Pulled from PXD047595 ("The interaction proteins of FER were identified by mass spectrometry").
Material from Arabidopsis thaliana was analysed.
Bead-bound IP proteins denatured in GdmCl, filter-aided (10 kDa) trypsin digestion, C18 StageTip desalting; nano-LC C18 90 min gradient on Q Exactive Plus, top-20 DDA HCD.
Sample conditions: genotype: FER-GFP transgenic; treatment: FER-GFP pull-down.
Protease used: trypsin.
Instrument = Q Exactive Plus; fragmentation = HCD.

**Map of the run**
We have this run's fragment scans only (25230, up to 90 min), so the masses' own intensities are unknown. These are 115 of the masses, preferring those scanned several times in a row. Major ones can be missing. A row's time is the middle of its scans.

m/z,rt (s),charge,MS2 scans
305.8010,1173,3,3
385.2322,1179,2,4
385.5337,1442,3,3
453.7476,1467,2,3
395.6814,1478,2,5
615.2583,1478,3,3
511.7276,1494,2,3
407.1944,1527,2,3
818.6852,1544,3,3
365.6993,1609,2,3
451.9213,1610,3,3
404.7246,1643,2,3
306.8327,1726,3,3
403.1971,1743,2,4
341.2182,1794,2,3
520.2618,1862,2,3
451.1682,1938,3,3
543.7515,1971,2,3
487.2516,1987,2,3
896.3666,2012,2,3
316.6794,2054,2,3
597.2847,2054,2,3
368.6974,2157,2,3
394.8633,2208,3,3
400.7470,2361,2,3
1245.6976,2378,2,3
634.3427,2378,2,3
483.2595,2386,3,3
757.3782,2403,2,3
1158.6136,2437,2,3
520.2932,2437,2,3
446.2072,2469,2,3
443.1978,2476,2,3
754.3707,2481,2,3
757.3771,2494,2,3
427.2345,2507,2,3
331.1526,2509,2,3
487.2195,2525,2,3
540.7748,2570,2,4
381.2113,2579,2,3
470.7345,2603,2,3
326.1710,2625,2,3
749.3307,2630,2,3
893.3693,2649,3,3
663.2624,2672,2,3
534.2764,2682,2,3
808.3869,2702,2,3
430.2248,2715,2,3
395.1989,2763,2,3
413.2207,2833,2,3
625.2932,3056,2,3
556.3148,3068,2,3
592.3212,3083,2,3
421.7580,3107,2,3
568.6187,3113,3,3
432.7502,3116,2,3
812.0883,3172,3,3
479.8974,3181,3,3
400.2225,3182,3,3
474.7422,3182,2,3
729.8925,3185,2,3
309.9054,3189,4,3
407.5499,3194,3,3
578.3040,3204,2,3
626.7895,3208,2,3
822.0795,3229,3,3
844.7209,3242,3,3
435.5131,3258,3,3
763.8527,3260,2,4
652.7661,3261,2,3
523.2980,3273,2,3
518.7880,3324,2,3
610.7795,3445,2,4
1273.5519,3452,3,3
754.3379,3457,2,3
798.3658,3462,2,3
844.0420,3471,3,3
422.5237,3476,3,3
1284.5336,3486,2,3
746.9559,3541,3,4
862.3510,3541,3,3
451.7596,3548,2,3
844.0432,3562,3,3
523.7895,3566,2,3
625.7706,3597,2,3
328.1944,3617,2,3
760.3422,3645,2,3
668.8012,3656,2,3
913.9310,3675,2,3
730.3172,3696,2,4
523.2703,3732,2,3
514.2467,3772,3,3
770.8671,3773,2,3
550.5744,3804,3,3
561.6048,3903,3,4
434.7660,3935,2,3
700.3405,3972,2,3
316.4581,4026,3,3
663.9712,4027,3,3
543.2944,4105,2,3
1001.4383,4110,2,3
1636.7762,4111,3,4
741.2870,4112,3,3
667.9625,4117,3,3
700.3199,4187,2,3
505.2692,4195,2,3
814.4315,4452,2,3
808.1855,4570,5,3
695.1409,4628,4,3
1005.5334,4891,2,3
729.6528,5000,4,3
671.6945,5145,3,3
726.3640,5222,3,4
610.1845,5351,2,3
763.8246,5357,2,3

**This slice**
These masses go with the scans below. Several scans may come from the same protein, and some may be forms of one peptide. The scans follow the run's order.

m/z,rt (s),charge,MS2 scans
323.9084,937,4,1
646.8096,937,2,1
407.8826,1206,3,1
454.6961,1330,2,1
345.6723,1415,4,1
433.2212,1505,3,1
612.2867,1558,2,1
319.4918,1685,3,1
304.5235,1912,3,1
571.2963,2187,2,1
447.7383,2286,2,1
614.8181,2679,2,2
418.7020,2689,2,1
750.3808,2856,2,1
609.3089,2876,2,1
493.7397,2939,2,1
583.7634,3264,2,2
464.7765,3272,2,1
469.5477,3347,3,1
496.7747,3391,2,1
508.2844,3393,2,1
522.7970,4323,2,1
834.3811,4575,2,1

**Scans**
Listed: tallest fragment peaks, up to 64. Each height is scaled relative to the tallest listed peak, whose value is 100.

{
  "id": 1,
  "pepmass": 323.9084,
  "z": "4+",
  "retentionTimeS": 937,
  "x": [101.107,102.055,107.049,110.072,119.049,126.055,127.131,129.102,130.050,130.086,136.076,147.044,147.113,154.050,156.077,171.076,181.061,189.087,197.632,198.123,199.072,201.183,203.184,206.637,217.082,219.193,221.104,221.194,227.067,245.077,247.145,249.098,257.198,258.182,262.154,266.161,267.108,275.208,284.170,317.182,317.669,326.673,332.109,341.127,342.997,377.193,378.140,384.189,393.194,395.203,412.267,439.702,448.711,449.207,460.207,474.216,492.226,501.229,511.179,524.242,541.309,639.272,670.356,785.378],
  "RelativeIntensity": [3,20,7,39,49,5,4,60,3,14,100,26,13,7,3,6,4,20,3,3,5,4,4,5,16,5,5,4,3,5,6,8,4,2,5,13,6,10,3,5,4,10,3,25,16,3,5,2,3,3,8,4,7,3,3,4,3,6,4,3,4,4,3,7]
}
Likeliest peptide: YKSEDEEHKK
P(correct): 0.99
From: Heat shock 70 kDa protein 1 (HSP70-1, P22953) (or a close relative)
Peak annotations:
imm. K: 101.107
imm. E: 102.055
imm. H: 110.072
y1-H2O: 129.102
y1-NH3: 130.086
imm. Y: 136.076
y1: 147.113
y3-NH3^2: 198.123
y3^2: 206.637
y2-H2O: 257.198
y2-NH3: 258.182
y4-H2O^2: 262.154
y2: 275.208
y5-H2O^2: 326.673
int SED: 332.109
int EHK-H2O: 377.193
y6-H2O^2: 384.189
y6^2: 393.194
int EHK: 395.203
y3: 412.267
y7-H2O^2: 448.711
int KSED: 460.207
y8-H2O^2: 492.226
y8^2: 501.229
int DEEH: 511.179
y4: 541.309
y5: 670.356
y6: 785.378

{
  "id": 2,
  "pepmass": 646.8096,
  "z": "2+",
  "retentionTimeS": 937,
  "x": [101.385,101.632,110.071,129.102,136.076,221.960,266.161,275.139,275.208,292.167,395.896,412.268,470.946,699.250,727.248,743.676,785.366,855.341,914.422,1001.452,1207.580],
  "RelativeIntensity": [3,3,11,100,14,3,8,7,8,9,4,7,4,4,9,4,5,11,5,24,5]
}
Likeliest peptide: YKSEDEEHKK
P(correct): 0.99
From: Heat shock 70 kDa protein 1 (HSP70-1, P22953) (or a close relative)
Peak annotations:
imm. H: 110.071
y1-H2O: 129.102
imm. Y: 136.076
b2-NH3: 275.139
y2: 275.208
b2: 292.167
y3: 412.268
y7: 914.422
y8: 1001.452

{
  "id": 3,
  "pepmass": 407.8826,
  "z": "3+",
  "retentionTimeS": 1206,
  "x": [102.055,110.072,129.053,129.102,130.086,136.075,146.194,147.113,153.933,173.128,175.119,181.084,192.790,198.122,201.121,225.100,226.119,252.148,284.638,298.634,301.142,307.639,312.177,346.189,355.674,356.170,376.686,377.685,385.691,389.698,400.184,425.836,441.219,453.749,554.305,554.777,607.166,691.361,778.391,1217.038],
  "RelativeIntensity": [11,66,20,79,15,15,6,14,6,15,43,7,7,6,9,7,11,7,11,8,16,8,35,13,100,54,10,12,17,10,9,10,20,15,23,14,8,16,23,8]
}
Likeliest peptide: LSDKSHIEHR
P(correct): 0.99
From: Protein DJ-1 homolog A (DJ1A, Q9FPF0)
Peak annotations:
imm. E: 102.055
imm. H: 110.072
a2: 173.128
y1: 175.119
b2: 201.121
y2: 312.177
y5^2: 346.189
y6^2: 389.698
y3: 441.219
y7^2: 453.749
y4: 554.305
y9^2: 554.777
y5: 691.361
y6: 778.391

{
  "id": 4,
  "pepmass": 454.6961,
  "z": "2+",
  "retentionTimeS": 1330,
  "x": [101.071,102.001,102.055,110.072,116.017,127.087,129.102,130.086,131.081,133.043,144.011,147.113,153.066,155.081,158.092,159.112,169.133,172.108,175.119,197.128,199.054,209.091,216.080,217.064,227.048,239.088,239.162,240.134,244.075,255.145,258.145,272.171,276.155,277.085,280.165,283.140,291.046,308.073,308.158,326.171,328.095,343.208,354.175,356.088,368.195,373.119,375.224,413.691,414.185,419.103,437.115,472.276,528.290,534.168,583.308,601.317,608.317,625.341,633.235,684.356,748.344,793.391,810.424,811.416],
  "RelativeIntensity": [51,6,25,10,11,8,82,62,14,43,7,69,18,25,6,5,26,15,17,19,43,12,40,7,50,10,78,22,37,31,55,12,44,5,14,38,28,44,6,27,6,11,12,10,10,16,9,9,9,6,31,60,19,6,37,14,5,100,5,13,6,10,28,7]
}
Likeliest peptide: C[Carbamidomethyl]M[Oxidation]EPVEK
P(correct): 0.99
From: Heat shock 70 kDa protein 1 (HSP70-1, P22953) (or a close relative)
Peak annotations:
imm. E: 102.055
y1-H2O: 129.102
y1-NH3: 130.086
a1: 133.043
y1: 147.113
b2-CH4SO: 244.075
y2-H2O: 258.145
y2: 276.155
b2: 308.073
int EPV-H2O: 308.158
int EPV: 326.171
b3-CH4SO: 373.119
y3: 375.224
b3-H2O: 419.103
b3: 437.115
y4: 472.276
b4: 534.168
y5-H2O: 583.308
y5: 601.317
b5: 633.235
y6-CH4SO: 684.356

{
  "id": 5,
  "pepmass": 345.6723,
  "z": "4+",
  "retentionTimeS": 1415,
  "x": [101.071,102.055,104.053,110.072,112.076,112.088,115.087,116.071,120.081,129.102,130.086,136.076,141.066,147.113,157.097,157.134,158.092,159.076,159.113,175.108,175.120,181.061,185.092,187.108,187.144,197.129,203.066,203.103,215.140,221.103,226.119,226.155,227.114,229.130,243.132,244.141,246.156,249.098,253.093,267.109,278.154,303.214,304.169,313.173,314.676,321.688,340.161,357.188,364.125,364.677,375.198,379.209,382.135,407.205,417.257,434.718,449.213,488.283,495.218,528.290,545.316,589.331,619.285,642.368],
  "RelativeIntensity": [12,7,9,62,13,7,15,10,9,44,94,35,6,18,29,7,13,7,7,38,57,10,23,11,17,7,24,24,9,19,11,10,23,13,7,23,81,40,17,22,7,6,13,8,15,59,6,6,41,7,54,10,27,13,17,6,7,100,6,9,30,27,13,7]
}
Likeliest peptide: EHDLQDPQNKR
P(correct): 0.99
From: hypothetical protein (At4g34290, A0A178UX40)
Peak annotations:
imm. Q: 101.071
a1: 102.055
imm. H: 110.072
imm. R-NH3: 112.088
y1-NH3: 158.092
y1: 175.120
b2-H2O: 249.098
b2: 267.109
y2: 303.214
y5-NH3^2: 313.173
y5^2: 321.688
int PQN: 340.161
b3-H2O: 364.125
b3: 382.135
y3: 417.257
y7-NH3^2: 434.718
b4: 495.218
y4-NH3: 528.290
y4: 545.316
y5: 642.368

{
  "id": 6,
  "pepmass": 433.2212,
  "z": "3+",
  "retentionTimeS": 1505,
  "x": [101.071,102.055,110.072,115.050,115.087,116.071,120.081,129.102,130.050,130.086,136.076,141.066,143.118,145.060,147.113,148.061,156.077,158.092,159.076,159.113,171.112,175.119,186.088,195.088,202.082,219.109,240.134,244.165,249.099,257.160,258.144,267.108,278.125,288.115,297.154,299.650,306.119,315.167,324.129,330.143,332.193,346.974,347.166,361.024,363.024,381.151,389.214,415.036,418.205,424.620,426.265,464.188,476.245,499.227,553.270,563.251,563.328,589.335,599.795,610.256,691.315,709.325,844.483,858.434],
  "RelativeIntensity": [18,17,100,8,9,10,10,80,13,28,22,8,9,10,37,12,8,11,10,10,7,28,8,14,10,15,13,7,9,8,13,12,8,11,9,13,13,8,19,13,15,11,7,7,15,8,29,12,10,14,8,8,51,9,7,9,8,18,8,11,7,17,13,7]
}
Likeliest peptide: VGEHGTQLSGGQK
P(correct): 0.99
From: ABC transporter B family member 4 (ABCB4, O80725) (or a close relative)
Peak annotations:
imm. Q: 101.071
imm. E: 102.055
imm. H: 110.072
int GG: 115.050
a2: 129.102
y1-NH3: 130.086
int GT-H2O: 141.066
int SG: 145.060
y1: 147.113
int GQ-CO: 158.092
int GT: 159.076
int GQ: 186.088
int HG: 195.088
int SGG: 202.082
int EH-H2O: 249.099
y2-H2O: 257.160
a3: 258.144
int EH: 267.108
int GEH-H2O: 306.119
y3-NH3: 315.167
int GEH: 324.129
int SGGQ: 330.143
y3: 332.193
int GEHG: 381.151
y4: 389.214
y5: 476.245
b6-H2O: 563.251
y6: 589.335
y12^2: 599.795
b7-H2O: 691.315
b7: 709.325
y9-NH3: 858.434

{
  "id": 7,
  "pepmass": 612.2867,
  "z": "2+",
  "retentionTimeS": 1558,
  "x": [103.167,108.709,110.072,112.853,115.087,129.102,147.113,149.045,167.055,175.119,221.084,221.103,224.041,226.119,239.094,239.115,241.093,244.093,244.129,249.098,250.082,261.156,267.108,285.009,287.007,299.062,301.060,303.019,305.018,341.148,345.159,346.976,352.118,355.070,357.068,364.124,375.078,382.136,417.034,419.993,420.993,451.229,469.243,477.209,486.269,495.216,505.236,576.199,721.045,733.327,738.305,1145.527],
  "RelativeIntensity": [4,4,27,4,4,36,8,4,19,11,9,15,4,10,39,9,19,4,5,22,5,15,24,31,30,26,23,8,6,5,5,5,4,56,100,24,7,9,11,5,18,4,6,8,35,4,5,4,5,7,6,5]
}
Against scan 5, this peptide measures about 156.10 Da lighter. The peaks in common include scan 5's b2, b3 and b4. Moved by the same mass: scan 5's y2 to 147.113 (y1 here), y3 to 261.156 (y2 here), y5 to 486.269 (y4 here).
Likeliest peptide: EHDLQDPQNK
P(correct): 0.99
From: hypothetical protein (At4g34290, A0A178UX40)
Peak annotations:
imm. H: 110.072
y1-H2O: 129.102
y1: 147.113
a2: 239.115
y2-NH3: 244.129
b2-H2O: 249.098
y2: 261.156
b2: 267.108
int QDP: 341.148
b3-H2O: 364.124
b3: 382.136
y4-NH3: 469.243
b4-H2O: 477.209
y4: 486.269
b4: 495.216
b6: 738.305

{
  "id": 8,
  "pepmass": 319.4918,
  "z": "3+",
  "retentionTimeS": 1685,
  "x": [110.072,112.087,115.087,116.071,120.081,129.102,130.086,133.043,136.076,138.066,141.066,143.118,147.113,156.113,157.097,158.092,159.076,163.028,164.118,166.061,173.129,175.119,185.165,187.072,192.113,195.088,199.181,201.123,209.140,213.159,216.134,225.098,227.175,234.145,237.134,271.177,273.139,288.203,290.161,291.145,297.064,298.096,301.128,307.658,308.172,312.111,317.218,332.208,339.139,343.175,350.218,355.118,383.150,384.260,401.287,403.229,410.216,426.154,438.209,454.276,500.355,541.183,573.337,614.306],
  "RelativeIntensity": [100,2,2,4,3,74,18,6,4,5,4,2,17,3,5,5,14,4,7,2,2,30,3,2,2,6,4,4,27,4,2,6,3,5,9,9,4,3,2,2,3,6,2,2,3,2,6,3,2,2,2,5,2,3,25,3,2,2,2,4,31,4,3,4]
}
Likeliest peptide: GVDAC[Carbamidomethyl]HGIK
P(correct): 0.90
From: Protein DJ-1 homolog A (DJ1A, Q9FPF0) (or a close relative)
Peak annotations:
imm. H: 110.072
a2: 129.102
y1-NH3: 130.086
imm. C(cam): 133.043
y1: 147.113
b2: 157.097
int DA-CO: 159.076
int DA: 187.072
int HG: 195.088
int C[Carbamidomethyl]H: 298.096
y5^2: 307.658
int HGI: 308.172
y3: 317.218
y6^2: 343.175
int C[Carbamidomethyl]HG: 355.118
int AC[Carbamidomethyl]HG: 426.154
y4: 454.276
y5: 614.306

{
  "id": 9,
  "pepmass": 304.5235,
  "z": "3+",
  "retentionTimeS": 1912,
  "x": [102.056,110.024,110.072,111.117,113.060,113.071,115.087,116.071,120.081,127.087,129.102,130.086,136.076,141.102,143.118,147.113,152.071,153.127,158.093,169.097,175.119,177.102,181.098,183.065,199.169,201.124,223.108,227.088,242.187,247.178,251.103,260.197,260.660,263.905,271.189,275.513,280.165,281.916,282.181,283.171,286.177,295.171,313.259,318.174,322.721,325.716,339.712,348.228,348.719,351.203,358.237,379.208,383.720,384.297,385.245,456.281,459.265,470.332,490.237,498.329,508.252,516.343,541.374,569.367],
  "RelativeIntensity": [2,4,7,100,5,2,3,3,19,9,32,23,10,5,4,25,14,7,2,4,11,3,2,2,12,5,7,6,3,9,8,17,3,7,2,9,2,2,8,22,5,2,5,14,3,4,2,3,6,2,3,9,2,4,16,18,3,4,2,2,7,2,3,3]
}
Likeliest peptide: unknown

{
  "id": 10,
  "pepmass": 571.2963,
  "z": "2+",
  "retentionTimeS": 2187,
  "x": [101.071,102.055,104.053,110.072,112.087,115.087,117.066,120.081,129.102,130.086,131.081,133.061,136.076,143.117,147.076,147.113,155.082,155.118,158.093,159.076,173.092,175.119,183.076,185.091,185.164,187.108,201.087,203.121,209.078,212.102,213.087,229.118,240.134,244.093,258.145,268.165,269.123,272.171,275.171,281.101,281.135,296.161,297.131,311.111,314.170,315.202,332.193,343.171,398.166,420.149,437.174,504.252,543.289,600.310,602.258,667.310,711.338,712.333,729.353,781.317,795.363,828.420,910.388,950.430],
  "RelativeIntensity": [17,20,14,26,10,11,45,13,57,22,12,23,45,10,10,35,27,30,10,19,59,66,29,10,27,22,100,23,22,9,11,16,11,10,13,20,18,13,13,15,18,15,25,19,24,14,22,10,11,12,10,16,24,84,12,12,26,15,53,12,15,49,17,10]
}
Likeliest peptide: EAIVEGPNGQK
P(correct): 0.99
From: Protein TRACHEARY ELEMENT DIFFERENTIATION-RELATED 6 (TED6, Q8LBX7)
Peak annotations:
imm. Q: 101.071
a1: 102.055
y1-H2O: 129.102
y1-NH3: 130.086
y1: 147.113
int GP: 155.082
a2: 173.092
b2-H2O: 183.076
b2: 201.087
int PN: 212.102
int VE: 229.118
y2-NH3: 258.145
int GPN: 269.123
y2: 275.171
b3-H2O: 296.161
b3: 314.170
y3: 332.193
int EGPN: 398.166
y5: 543.289
y6: 600.310
y7-H2O: 711.338
y7-NH3: 712.333
y7: 729.353
y8: 828.420

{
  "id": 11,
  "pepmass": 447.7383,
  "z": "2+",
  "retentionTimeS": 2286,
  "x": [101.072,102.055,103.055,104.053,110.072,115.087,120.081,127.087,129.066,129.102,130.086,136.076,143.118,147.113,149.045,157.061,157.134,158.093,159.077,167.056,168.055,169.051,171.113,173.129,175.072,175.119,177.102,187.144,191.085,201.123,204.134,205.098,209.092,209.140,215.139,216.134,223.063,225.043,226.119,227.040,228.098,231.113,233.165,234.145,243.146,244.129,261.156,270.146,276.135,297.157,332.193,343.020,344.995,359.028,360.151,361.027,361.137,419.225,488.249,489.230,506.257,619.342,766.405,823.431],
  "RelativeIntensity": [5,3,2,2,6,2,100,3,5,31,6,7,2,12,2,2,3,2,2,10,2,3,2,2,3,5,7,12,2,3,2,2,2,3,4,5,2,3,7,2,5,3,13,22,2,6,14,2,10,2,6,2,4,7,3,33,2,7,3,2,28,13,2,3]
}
Likeliest peptide: AGFISSANK
P(correct): 0.99
From: Germin-like protein subfamily 3 member 3 (GER3, P94072)
Peak annotations:
a2: 101.072
imm. F: 120.081
b2: 129.066
y1-H2O: 129.102
y1-NH3: 130.086
y1: 147.113
int SS-H2O: 157.061
int SA: 159.077
int IS-CO: 173.129
int SS: 175.072
int GF-CO: 177.102
int IS: 201.123
int GF: 205.098
y2-H2O: 243.146
y2-NH3: 244.129
y2: 261.156
b3: 276.135
y3: 332.193
int SSAN: 360.151
y4: 419.225
y5-H2O: 488.249
y5-NH3: 489.230
y5: 506.257
y6: 619.342
y7: 766.405
y8: 823.431

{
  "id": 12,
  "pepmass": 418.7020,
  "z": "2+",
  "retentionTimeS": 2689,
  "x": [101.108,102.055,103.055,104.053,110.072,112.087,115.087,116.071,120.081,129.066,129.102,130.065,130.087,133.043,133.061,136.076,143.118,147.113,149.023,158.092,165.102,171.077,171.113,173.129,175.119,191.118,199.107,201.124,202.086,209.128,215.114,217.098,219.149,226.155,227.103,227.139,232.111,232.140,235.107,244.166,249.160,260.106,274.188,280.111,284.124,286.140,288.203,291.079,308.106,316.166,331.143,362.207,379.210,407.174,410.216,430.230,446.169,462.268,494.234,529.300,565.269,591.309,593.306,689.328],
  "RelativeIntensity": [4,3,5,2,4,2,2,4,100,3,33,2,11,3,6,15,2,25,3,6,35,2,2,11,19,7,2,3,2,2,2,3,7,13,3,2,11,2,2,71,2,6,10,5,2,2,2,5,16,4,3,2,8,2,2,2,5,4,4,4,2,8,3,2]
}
Likeliest peptide: FC[Carbamidomethyl]VADPK
P(correct): 0.98
From: Germin-like protein subfamily 3 member 3 (GER3, P94072)
Peak annotations:
imm. K: 101.108
imm. F: 120.081
y1-H2O: 129.102
y1-NH3: 130.087
imm. C(cam): 133.043
int VA-CO: 143.118
y1: 147.113
int VA: 171.113
y2-H2O: 226.155
y2-NH3: 227.139
int C[Carbamidomethyl]V-CO: 232.111
y2: 244.166
int C[Carbamidomethyl]V: 260.106
a2: 280.111
int ADP: 284.124
int VAD: 286.140
b2: 308.106
int C[Carbamidomethyl]VA: 331.143
b3: 407.174
y4: 430.230
int C[Carbamidomethyl]VAD: 446.169
y5: 529.300
y6: 689.328

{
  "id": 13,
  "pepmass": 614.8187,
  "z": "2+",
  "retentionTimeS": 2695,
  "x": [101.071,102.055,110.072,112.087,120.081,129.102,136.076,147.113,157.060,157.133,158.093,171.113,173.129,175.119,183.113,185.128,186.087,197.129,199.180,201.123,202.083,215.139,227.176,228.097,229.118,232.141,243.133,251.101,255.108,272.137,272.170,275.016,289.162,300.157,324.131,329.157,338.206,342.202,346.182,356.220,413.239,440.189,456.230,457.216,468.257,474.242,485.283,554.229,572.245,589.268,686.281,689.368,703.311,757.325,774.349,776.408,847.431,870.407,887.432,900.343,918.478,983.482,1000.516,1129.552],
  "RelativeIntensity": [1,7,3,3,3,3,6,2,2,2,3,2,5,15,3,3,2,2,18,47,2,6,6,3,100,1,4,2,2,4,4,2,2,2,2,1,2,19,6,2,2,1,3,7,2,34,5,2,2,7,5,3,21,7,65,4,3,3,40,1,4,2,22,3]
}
Likeliest peptide: VEIIANDQGNR
P(correct): 0.99
From: Heat shock 70 kDa protein 1 (HSP70-1, P22953) (or a close relative)
Peak annotations:
imm. Q: 101.071
imm. E: 102.055
imm. R-NH3: 112.087
int IA-CO: 157.133
y1-NH3: 158.093
y1: 175.119
int IA: 185.128
int AN: 186.087
int II-CO: 199.180
a2: 201.123
int EI-CO: 215.139
int II: 227.176
b2: 229.118
int EI: 243.133
y2-NH3: 272.137
y2: 289.162
y3-NH3: 329.157
int EII-H2O: 338.206
b3: 342.202
y3: 346.182
int EII: 356.220
y4-H2O: 456.230
y4-NH3: 457.216
y4: 474.242
y5-NH3: 572.245
y5: 589.268
y6-NH3: 686.281
y6: 703.311
y7-NH3: 757.325
y7: 774.349
y8-NH3: 870.407
y8: 887.432
y9-NH3: 983.482
y9: 1000.516
y10: 1129.552

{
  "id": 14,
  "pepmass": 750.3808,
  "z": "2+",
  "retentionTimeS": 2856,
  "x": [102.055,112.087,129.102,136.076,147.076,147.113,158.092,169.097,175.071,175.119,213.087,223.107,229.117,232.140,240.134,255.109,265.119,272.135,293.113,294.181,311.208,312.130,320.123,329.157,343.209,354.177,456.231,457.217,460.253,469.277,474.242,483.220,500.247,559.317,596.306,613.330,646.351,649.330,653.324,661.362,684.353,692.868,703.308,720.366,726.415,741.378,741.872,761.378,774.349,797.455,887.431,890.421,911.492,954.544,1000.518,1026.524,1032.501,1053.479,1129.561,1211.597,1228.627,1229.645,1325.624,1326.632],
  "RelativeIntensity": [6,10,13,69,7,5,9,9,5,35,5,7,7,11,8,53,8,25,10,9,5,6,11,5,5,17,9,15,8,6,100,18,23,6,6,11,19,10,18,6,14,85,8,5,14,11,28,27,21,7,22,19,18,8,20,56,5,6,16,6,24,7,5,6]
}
Compared with scan 13, this peptide measures about 271.12 Da heavier. Shared peaks include scan 13's y1, y4, y6, y7, y8, y9 and y10. Moved by the same mass: that scan's b2 to 500.247 (b4 here), b3 to 613.330 (b5 here).
Likeliest peptide: DRVEIIANDQGNR
P(correct): 0.99
From: Heat shock 70 kDa protein 1 (HSP70-1, P22953) (or a close relative)
Peak annotations:
imm. E: 102.055
imm. R-NH3: 112.087
y1-NH3: 158.092
y1: 175.119
int VE: 229.117
b2-NH3: 255.109
b2: 272.135
y3-NH3: 329.157
a3: 343.209
b3-NH3: 354.177
y4-H2O: 456.231
y4-NH3: 457.217
y4: 474.242
b4-NH3: 483.220
b4: 500.247
b5-NH3: 596.306
b5: 613.330
y12-NH3^2: 684.353
y12^2: 692.868
y6: 703.308
b6: 726.415
precursor-H2O^2: 741.378
precursor-NH3^2: 741.872
y7: 774.349
b7: 797.455
y8: 887.431
b8: 911.492
y9: 1000.518
b9: 1026.524
y10: 1129.561
b11: 1211.597
y11: 1228.627

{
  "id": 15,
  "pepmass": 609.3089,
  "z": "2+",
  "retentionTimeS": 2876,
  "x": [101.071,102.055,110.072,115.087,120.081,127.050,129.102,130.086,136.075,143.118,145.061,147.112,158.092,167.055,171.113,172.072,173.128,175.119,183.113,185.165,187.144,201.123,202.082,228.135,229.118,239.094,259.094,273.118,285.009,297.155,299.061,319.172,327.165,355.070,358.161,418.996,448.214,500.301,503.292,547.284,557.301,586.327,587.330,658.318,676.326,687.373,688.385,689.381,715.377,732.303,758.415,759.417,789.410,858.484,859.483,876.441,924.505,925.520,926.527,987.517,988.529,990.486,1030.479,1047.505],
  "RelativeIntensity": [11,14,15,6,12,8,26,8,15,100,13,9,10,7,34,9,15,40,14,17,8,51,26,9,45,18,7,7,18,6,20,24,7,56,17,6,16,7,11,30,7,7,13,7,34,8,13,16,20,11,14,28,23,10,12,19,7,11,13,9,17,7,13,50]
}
Likeliest peptide: AVGNSLEVEGSR
P(correct): 0.99
From: Protein DJ-1 homolog A (DJ1A, Q9FPF0)
Peak annotations:
imm. E: 102.055
a2: 143.118
y1-NH3: 158.092
b2: 171.113
y1: 175.119
b3: 228.135
y3: 319.172
int EVE: 358.161
y4: 448.214
y5: 547.284
y6-H2O: 658.318
y6: 676.326
y7: 789.410
y8: 876.441
y9: 990.486
y10-NH3: 1030.479
y10: 1047.505

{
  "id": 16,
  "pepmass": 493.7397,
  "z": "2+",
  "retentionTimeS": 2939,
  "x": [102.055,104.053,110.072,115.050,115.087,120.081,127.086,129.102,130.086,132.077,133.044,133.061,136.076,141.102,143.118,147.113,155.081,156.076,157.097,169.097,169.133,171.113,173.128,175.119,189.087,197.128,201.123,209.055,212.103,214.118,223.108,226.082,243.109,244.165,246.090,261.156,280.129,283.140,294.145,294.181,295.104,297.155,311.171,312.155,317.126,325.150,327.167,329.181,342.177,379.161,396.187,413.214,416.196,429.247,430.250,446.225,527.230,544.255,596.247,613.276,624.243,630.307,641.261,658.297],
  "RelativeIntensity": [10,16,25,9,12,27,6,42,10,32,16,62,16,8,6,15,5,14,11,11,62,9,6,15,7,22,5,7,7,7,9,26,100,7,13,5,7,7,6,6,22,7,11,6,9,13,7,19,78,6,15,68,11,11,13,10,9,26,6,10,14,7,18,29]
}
Likeliest peptide: NQVAMNPVN
P(correct): 0.99
From: Heat shock 70 kDa protein 1 (HSP70-1, P22953) (or a close relative)
Peak annotations:
imm. M: 104.053
y1-H2O: 115.050
y1: 133.061
int VA-CO: 143.118
int PV-CO: 169.133
int VA: 171.113
int PV: 197.128
int NP: 212.103
y2-H2O: 214.118
b2-NH3: 226.082
b2: 243.109
int MN: 246.090
y3-H2O: 311.171
y3-NH3: 312.155
int AMN: 317.126
b3-NH3: 325.150
y3: 329.181
b3: 342.177
b4-NH3: 396.187
b4: 413.214
int VAMN: 416.196
b5-NH3: 527.230
b5: 544.255
a6: 630.307
b6: 658.297

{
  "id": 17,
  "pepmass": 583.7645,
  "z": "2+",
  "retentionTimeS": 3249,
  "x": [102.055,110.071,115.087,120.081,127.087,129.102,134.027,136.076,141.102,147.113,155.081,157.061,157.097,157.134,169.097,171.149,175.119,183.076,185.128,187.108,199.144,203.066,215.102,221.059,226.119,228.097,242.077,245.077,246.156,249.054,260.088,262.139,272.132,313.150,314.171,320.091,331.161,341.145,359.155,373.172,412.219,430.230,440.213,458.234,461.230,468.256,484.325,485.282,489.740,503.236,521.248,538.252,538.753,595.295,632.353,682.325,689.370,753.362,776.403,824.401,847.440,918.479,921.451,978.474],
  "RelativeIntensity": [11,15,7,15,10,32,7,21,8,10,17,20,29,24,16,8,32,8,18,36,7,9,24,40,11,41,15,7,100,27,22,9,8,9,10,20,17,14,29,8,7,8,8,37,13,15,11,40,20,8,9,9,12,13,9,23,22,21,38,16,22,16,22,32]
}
Likeliest peptide: LAEADEFEDK
P(correct): 0.70
From: Heat shock 70 kDa protein 1 (HSP70-1, P22953) (or a close relative), if the peptide is right
Peak annotations:
imm. E: 102.055
imm. F: 120.081
y1-H2O: 129.102
y1: 147.113
a2: 157.134
b2: 185.128
y2: 262.139
b3: 314.171
y3-H2O: 373.172
y4: 538.252

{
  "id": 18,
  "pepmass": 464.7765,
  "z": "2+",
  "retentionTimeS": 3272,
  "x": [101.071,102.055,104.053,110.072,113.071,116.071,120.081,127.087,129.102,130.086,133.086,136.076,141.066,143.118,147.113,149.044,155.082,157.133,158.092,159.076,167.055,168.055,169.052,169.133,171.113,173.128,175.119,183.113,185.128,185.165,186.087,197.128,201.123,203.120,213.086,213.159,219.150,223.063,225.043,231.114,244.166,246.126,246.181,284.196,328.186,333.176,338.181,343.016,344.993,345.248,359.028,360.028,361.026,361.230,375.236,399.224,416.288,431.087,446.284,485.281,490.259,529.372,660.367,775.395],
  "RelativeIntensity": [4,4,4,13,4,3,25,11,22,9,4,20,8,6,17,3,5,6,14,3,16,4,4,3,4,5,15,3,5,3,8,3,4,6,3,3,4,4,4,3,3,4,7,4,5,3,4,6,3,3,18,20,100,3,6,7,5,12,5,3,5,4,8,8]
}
Likeliest peptide: NADVIAVVK
P(correct): 0.90
From: ABC transporter B family member 4 (ABCB4, O80725) (or a close relative)
Peak annotations:
y1-H2O: 129.102
y1-NH3: 130.086
y1: 147.113
a2: 158.092
b2: 186.087
y2: 246.181
y3: 345.248
y4: 416.288
y5: 529.372

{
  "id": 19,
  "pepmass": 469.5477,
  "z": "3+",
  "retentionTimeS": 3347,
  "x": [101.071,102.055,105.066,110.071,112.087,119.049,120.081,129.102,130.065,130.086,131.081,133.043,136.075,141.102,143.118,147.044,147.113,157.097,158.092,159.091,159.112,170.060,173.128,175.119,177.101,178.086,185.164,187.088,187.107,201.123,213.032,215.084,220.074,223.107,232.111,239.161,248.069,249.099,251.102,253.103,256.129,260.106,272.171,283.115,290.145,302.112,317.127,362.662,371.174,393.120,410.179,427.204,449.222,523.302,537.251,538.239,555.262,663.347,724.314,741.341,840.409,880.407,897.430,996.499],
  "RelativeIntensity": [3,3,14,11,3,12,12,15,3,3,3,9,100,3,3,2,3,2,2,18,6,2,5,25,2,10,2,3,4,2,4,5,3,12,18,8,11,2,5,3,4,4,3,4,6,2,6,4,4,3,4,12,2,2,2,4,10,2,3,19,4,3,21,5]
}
Likeliest peptide: YSC[Carbamidomethyl]VGVWQHDR
P(correct): 0.99
From: Heat shock 70 kDa protein 1 (HSP70-1, P22953) (or a close relative)
Peak annotations:
imm. Q: 101.071
imm. H: 110.071
imm. R-NH3: 112.087
int VG-CO: 129.102
imm. C(cam): 133.043
imm. Y: 136.075
int VG: 157.097
y1-NH3: 158.092
imm. W: 159.091
y1: 175.119
int SC[Carbamidomethyl]-CO: 220.074
a2: 223.107
int C[Carbamidomethyl]V-CO: 232.111
int SC[Carbamidomethyl]: 248.069
b2: 251.102
int C[Carbamidomethyl]V: 260.106
y2: 290.145
int C[Carbamidomethyl]VG: 317.127
y5-NH3^2: 362.662
y5^2: 371.174
b3-H2O: 393.120
y3-NH3: 410.179
y3: 427.204
y7^2: 449.222
y4-H2O: 537.251
y4-NH3: 538.239
y4: 555.262
y5-NH3: 724.314
y5: 741.341
y6: 840.409
y7-NH3: 880.407
y7: 897.430
y8: 996.499

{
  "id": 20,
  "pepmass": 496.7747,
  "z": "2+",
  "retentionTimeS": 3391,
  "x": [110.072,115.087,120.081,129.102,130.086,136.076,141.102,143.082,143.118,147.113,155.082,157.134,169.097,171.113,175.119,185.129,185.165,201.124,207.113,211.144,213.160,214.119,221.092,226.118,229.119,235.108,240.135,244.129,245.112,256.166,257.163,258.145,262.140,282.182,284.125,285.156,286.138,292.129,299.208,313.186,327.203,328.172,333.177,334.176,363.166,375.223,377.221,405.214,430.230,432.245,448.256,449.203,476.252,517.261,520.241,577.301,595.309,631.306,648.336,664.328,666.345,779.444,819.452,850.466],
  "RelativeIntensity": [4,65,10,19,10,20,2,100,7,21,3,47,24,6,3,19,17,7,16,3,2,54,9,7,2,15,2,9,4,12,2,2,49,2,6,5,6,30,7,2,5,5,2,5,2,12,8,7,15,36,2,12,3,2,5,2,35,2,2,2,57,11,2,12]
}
Likeliest peptide: AAAIAYGLDK
P(correct): 0.99
From: Heat shock 70 kDa protein 1 (HSP70-1, P22953) (or a close relative)
Peak annotations:
a2: 115.087
y1-H2O: 129.102
y1-NH3: 130.086
imm. Y: 136.076
b2: 143.082
int GL-CO: 143.118
y1: 147.113
int AI-CO: 157.134
int GL: 171.113
int AI: 185.129
int LD-CO: 201.124
int AY-CO: 207.113
b3: 214.119
int YG: 221.092
int LD: 229.119
int AY: 235.108
y2-H2O: 244.129
y2-NH3: 245.112
int AAI: 256.166
y2: 262.140
int GLD: 286.138
int AYG: 292.129
a4: 299.208
b4: 327.203
int YGL: 334.176
y3: 375.223
int IAYG: 405.214
y4: 432.245
int YGLD: 449.203
y5-H2O: 577.301
y5: 595.309
y6-H2O: 648.336
y6: 666.345
y8: 850.466

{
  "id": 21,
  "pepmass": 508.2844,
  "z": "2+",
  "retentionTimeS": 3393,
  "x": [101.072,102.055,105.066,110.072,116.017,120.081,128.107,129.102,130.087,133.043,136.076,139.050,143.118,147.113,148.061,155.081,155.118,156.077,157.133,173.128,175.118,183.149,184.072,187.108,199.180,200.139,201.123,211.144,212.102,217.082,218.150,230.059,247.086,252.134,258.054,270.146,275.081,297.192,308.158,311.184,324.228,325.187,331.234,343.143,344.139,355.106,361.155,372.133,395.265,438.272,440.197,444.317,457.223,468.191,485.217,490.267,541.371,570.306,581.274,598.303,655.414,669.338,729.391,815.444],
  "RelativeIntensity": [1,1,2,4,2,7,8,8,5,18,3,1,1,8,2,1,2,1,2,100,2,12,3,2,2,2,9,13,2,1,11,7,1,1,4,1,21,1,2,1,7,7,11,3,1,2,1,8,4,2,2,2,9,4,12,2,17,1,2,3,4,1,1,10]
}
Likeliest peptide: SIC[Carbamidomethyl]NPIIAK
P(correct): 0.99
From: Heat shock 70 kDa protein 1 (HSP70-1, P22953) (or a close relative)
Peak annotations:
y1-H2O: 129.102
y1-NH3: 130.087
imm. C(cam): 133.043
y1: 147.113
a2: 173.128
int PI-CO: 183.149
y2-H2O: 200.139
b2: 201.123
int PI: 211.144
int NP: 212.102
y2: 218.150
int C[Carbamidomethyl]N-CO: 247.086
int C[Carbamidomethyl]N: 275.081
int PII: 324.228
int NPI: 325.187
y3: 331.234
b3-H2O: 343.143
b3: 361.155
int C[Carbamidomethyl]NP: 372.133
int PIIA: 395.265
int NPII: 438.272
y4: 444.317
int IC[Carbamidomethyl]NP: 485.217
y5: 541.371
y6: 655.414
y7: 815.444

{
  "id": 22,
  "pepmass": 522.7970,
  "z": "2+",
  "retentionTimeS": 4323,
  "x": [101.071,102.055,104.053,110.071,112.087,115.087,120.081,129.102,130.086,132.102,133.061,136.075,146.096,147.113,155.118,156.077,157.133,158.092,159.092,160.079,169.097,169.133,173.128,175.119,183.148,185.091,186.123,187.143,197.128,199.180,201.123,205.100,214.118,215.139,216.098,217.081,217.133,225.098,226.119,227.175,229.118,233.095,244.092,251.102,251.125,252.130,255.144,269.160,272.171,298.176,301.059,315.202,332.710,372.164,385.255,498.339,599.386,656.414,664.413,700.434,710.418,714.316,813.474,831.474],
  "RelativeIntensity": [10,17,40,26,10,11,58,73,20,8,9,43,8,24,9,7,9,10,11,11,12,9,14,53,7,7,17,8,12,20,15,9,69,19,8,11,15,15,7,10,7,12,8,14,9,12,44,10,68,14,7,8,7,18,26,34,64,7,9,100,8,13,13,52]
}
Likeliest peptide: GGVMTTLIPR
P(correct): 0.99
From: Heat shock 70 kDa protein 1 (HSP70-1, P22953)
Peak annotations:
imm. M: 104.053
imm. R-NH3: 112.087
y1-NH3: 158.092
y1: 175.119
a3: 186.123
int TL-CO: 187.143
int TL-H2O: 197.128
int LI-CO: 199.180
int MT-CO: 205.100
b3: 214.118
int TL: 215.139
int LI: 227.175
int MT: 233.095
y2-NH3: 255.144
y2: 272.171
y3: 385.255
y4: 498.339
y5: 599.386
y6: 700.434
y7: 831.474

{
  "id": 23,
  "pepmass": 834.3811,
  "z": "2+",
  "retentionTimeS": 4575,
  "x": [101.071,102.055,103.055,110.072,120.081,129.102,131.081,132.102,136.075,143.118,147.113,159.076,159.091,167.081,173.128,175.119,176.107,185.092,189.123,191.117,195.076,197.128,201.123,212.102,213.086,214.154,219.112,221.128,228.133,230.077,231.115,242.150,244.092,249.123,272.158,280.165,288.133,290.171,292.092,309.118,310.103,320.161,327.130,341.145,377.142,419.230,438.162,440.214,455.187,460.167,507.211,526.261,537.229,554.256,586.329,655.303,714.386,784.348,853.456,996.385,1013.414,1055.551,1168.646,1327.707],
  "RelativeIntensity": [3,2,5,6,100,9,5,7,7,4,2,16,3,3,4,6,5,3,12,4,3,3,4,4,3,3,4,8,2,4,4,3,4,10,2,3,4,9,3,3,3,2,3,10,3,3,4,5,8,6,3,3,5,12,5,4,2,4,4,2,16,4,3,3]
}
Likeliest peptide: NPDQVTENDFAFTGL
P(correct): 0.99
From: Germin-like protein subfamily 3 member 3 (GER3, P94072)
Peak annotations:
imm. Q: 101.071
imm. E: 102.055
imm. F: 120.081
int TG-CO: 131.081
y1: 132.102
int TG: 159.076
int VT-CO: 173.128
int PD-CO: 185.092
y2: 189.123
int FA-CO: 191.117
b2-NH3: 195.076
int VT: 201.123
b2: 212.102
int PD: 213.086
int FA: 219.112
int FT-CO: 221.128
int QV: 228.133
int ND: 230.077
int FT-H2O: 231.115
int DQ: 244.092
int FT: 249.123
y3-H2O: 272.158
y3: 290.171
b3-H2O: 309.118
b3-NH3: 310.103
int AFT: 320.161
b3: 327.130
int PDQ: 341.145
int NDF: 377.142
y4-H2O: 419.230
b4-NH3: 438.162
int PDQV: 440.214
b4: 455.187
int TEND: 460.167
a5: 526.261
b5-NH3: 537.229
b5: 554.256
b6: 655.303
b7: 784.348
b9-NH3: 996.385
b9: 1013.414

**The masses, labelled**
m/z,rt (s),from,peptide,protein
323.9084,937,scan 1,YKSEDEEHKK,HSP70-1 (or a close relative)
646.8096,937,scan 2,YKSEDEEHKK,HSP70-1 (or a close relative)
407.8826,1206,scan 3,LSDKSHIEHR,DJ1A
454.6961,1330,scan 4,C[Carbamidomethyl]M[Oxidation]EPVEK,HSP70-1 (or a close relative)
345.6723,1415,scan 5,EHDLQDPQNKR,hypothetical protein (A0A178UX40)
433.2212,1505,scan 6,VGEHGTQLSGGQK,ABCB4 (or a close relative)
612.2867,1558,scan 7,EHDLQDPQNK,hypothetical protein (A0A178UX40)
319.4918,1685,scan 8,GVDAC[Carbamidomethyl]HGIK,DJ1A (or a close relative)
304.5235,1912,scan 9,unassigned,-
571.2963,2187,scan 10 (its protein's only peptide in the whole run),EAIVEGPNGQK,TED6 (rests on one peptide)
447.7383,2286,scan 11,AGFISSANK,GER3
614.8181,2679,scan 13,VEIIANDQGNR,HSP70-1 (or a close relative)
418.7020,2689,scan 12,FC[Carbamidomethyl]VADPK,GER3
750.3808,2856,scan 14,DRVEIIANDQGNR,HSP70-1 (or a close relative)
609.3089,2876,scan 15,AVGNSLEVEGSR,DJ1A
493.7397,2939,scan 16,NQVAMNPVN,HSP70-1 (or a close relative)
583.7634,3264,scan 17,LAEADEFEDK (uncertain),"HSP70-1 (or a close relative), if the peptide is right"
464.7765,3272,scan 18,NADVIAVVK,ABCB4 (or a close relative)
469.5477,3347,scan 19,YSC[Carbamidomethyl]VGVWQHDR,HSP70-1 (or a close relative)
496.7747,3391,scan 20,AAAIAYGLDK,HSP70-1 (or a close relative)
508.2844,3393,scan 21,SIC[Carbamidomethyl]NPIIAK,HSP70-1 (or a close relative)
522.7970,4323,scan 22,GGVMTTLIPR,HSP70-1
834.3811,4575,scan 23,NPDQVTENDFAFTGL,GER3

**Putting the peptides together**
- Scans 1, 2, 4, 13, 14, 16, 19, 20, 21 and 22: 9 peptides of Heat shock 70 kDa protein 1 (HSP70-1, P22953). These scans cover residues 18-39, 60-68, 182-191, 319-325, 413-422, 531-540 and 607-615 of its 651 residues. 8 of the peptides could also come from a close relative. Scan 17 may belong here too.
- Scans 3, 8 and 15: 3 peptides of Protein DJ-1 homolog A (DJ1A, Q9FPF0). These scans cover residues 45-53, 245-256 and 341-350 of its 392 residues. 1 of the peptides could also come from a close relative.
- Scans 5 and 7: 2 peptides of hypothetical protein (At4g34290, A0A178UX40). These scans cover residues 102-112 of its 144 residues.
- Scans 6 and 18: 2 peptides of ABC transporter B family member 4 (ABCB4, O80725). These scans cover residues 516-528 and 1245-1253 of its 1286 residues. Each could also come from a close relative.
- Scans 11, 12 and 23: 3 peptides of Germin-like protein subfamily 3 member 3 (GER3, P94072). These scans cover residues 25-31, 43-57 and 121-129 of its 211 residues.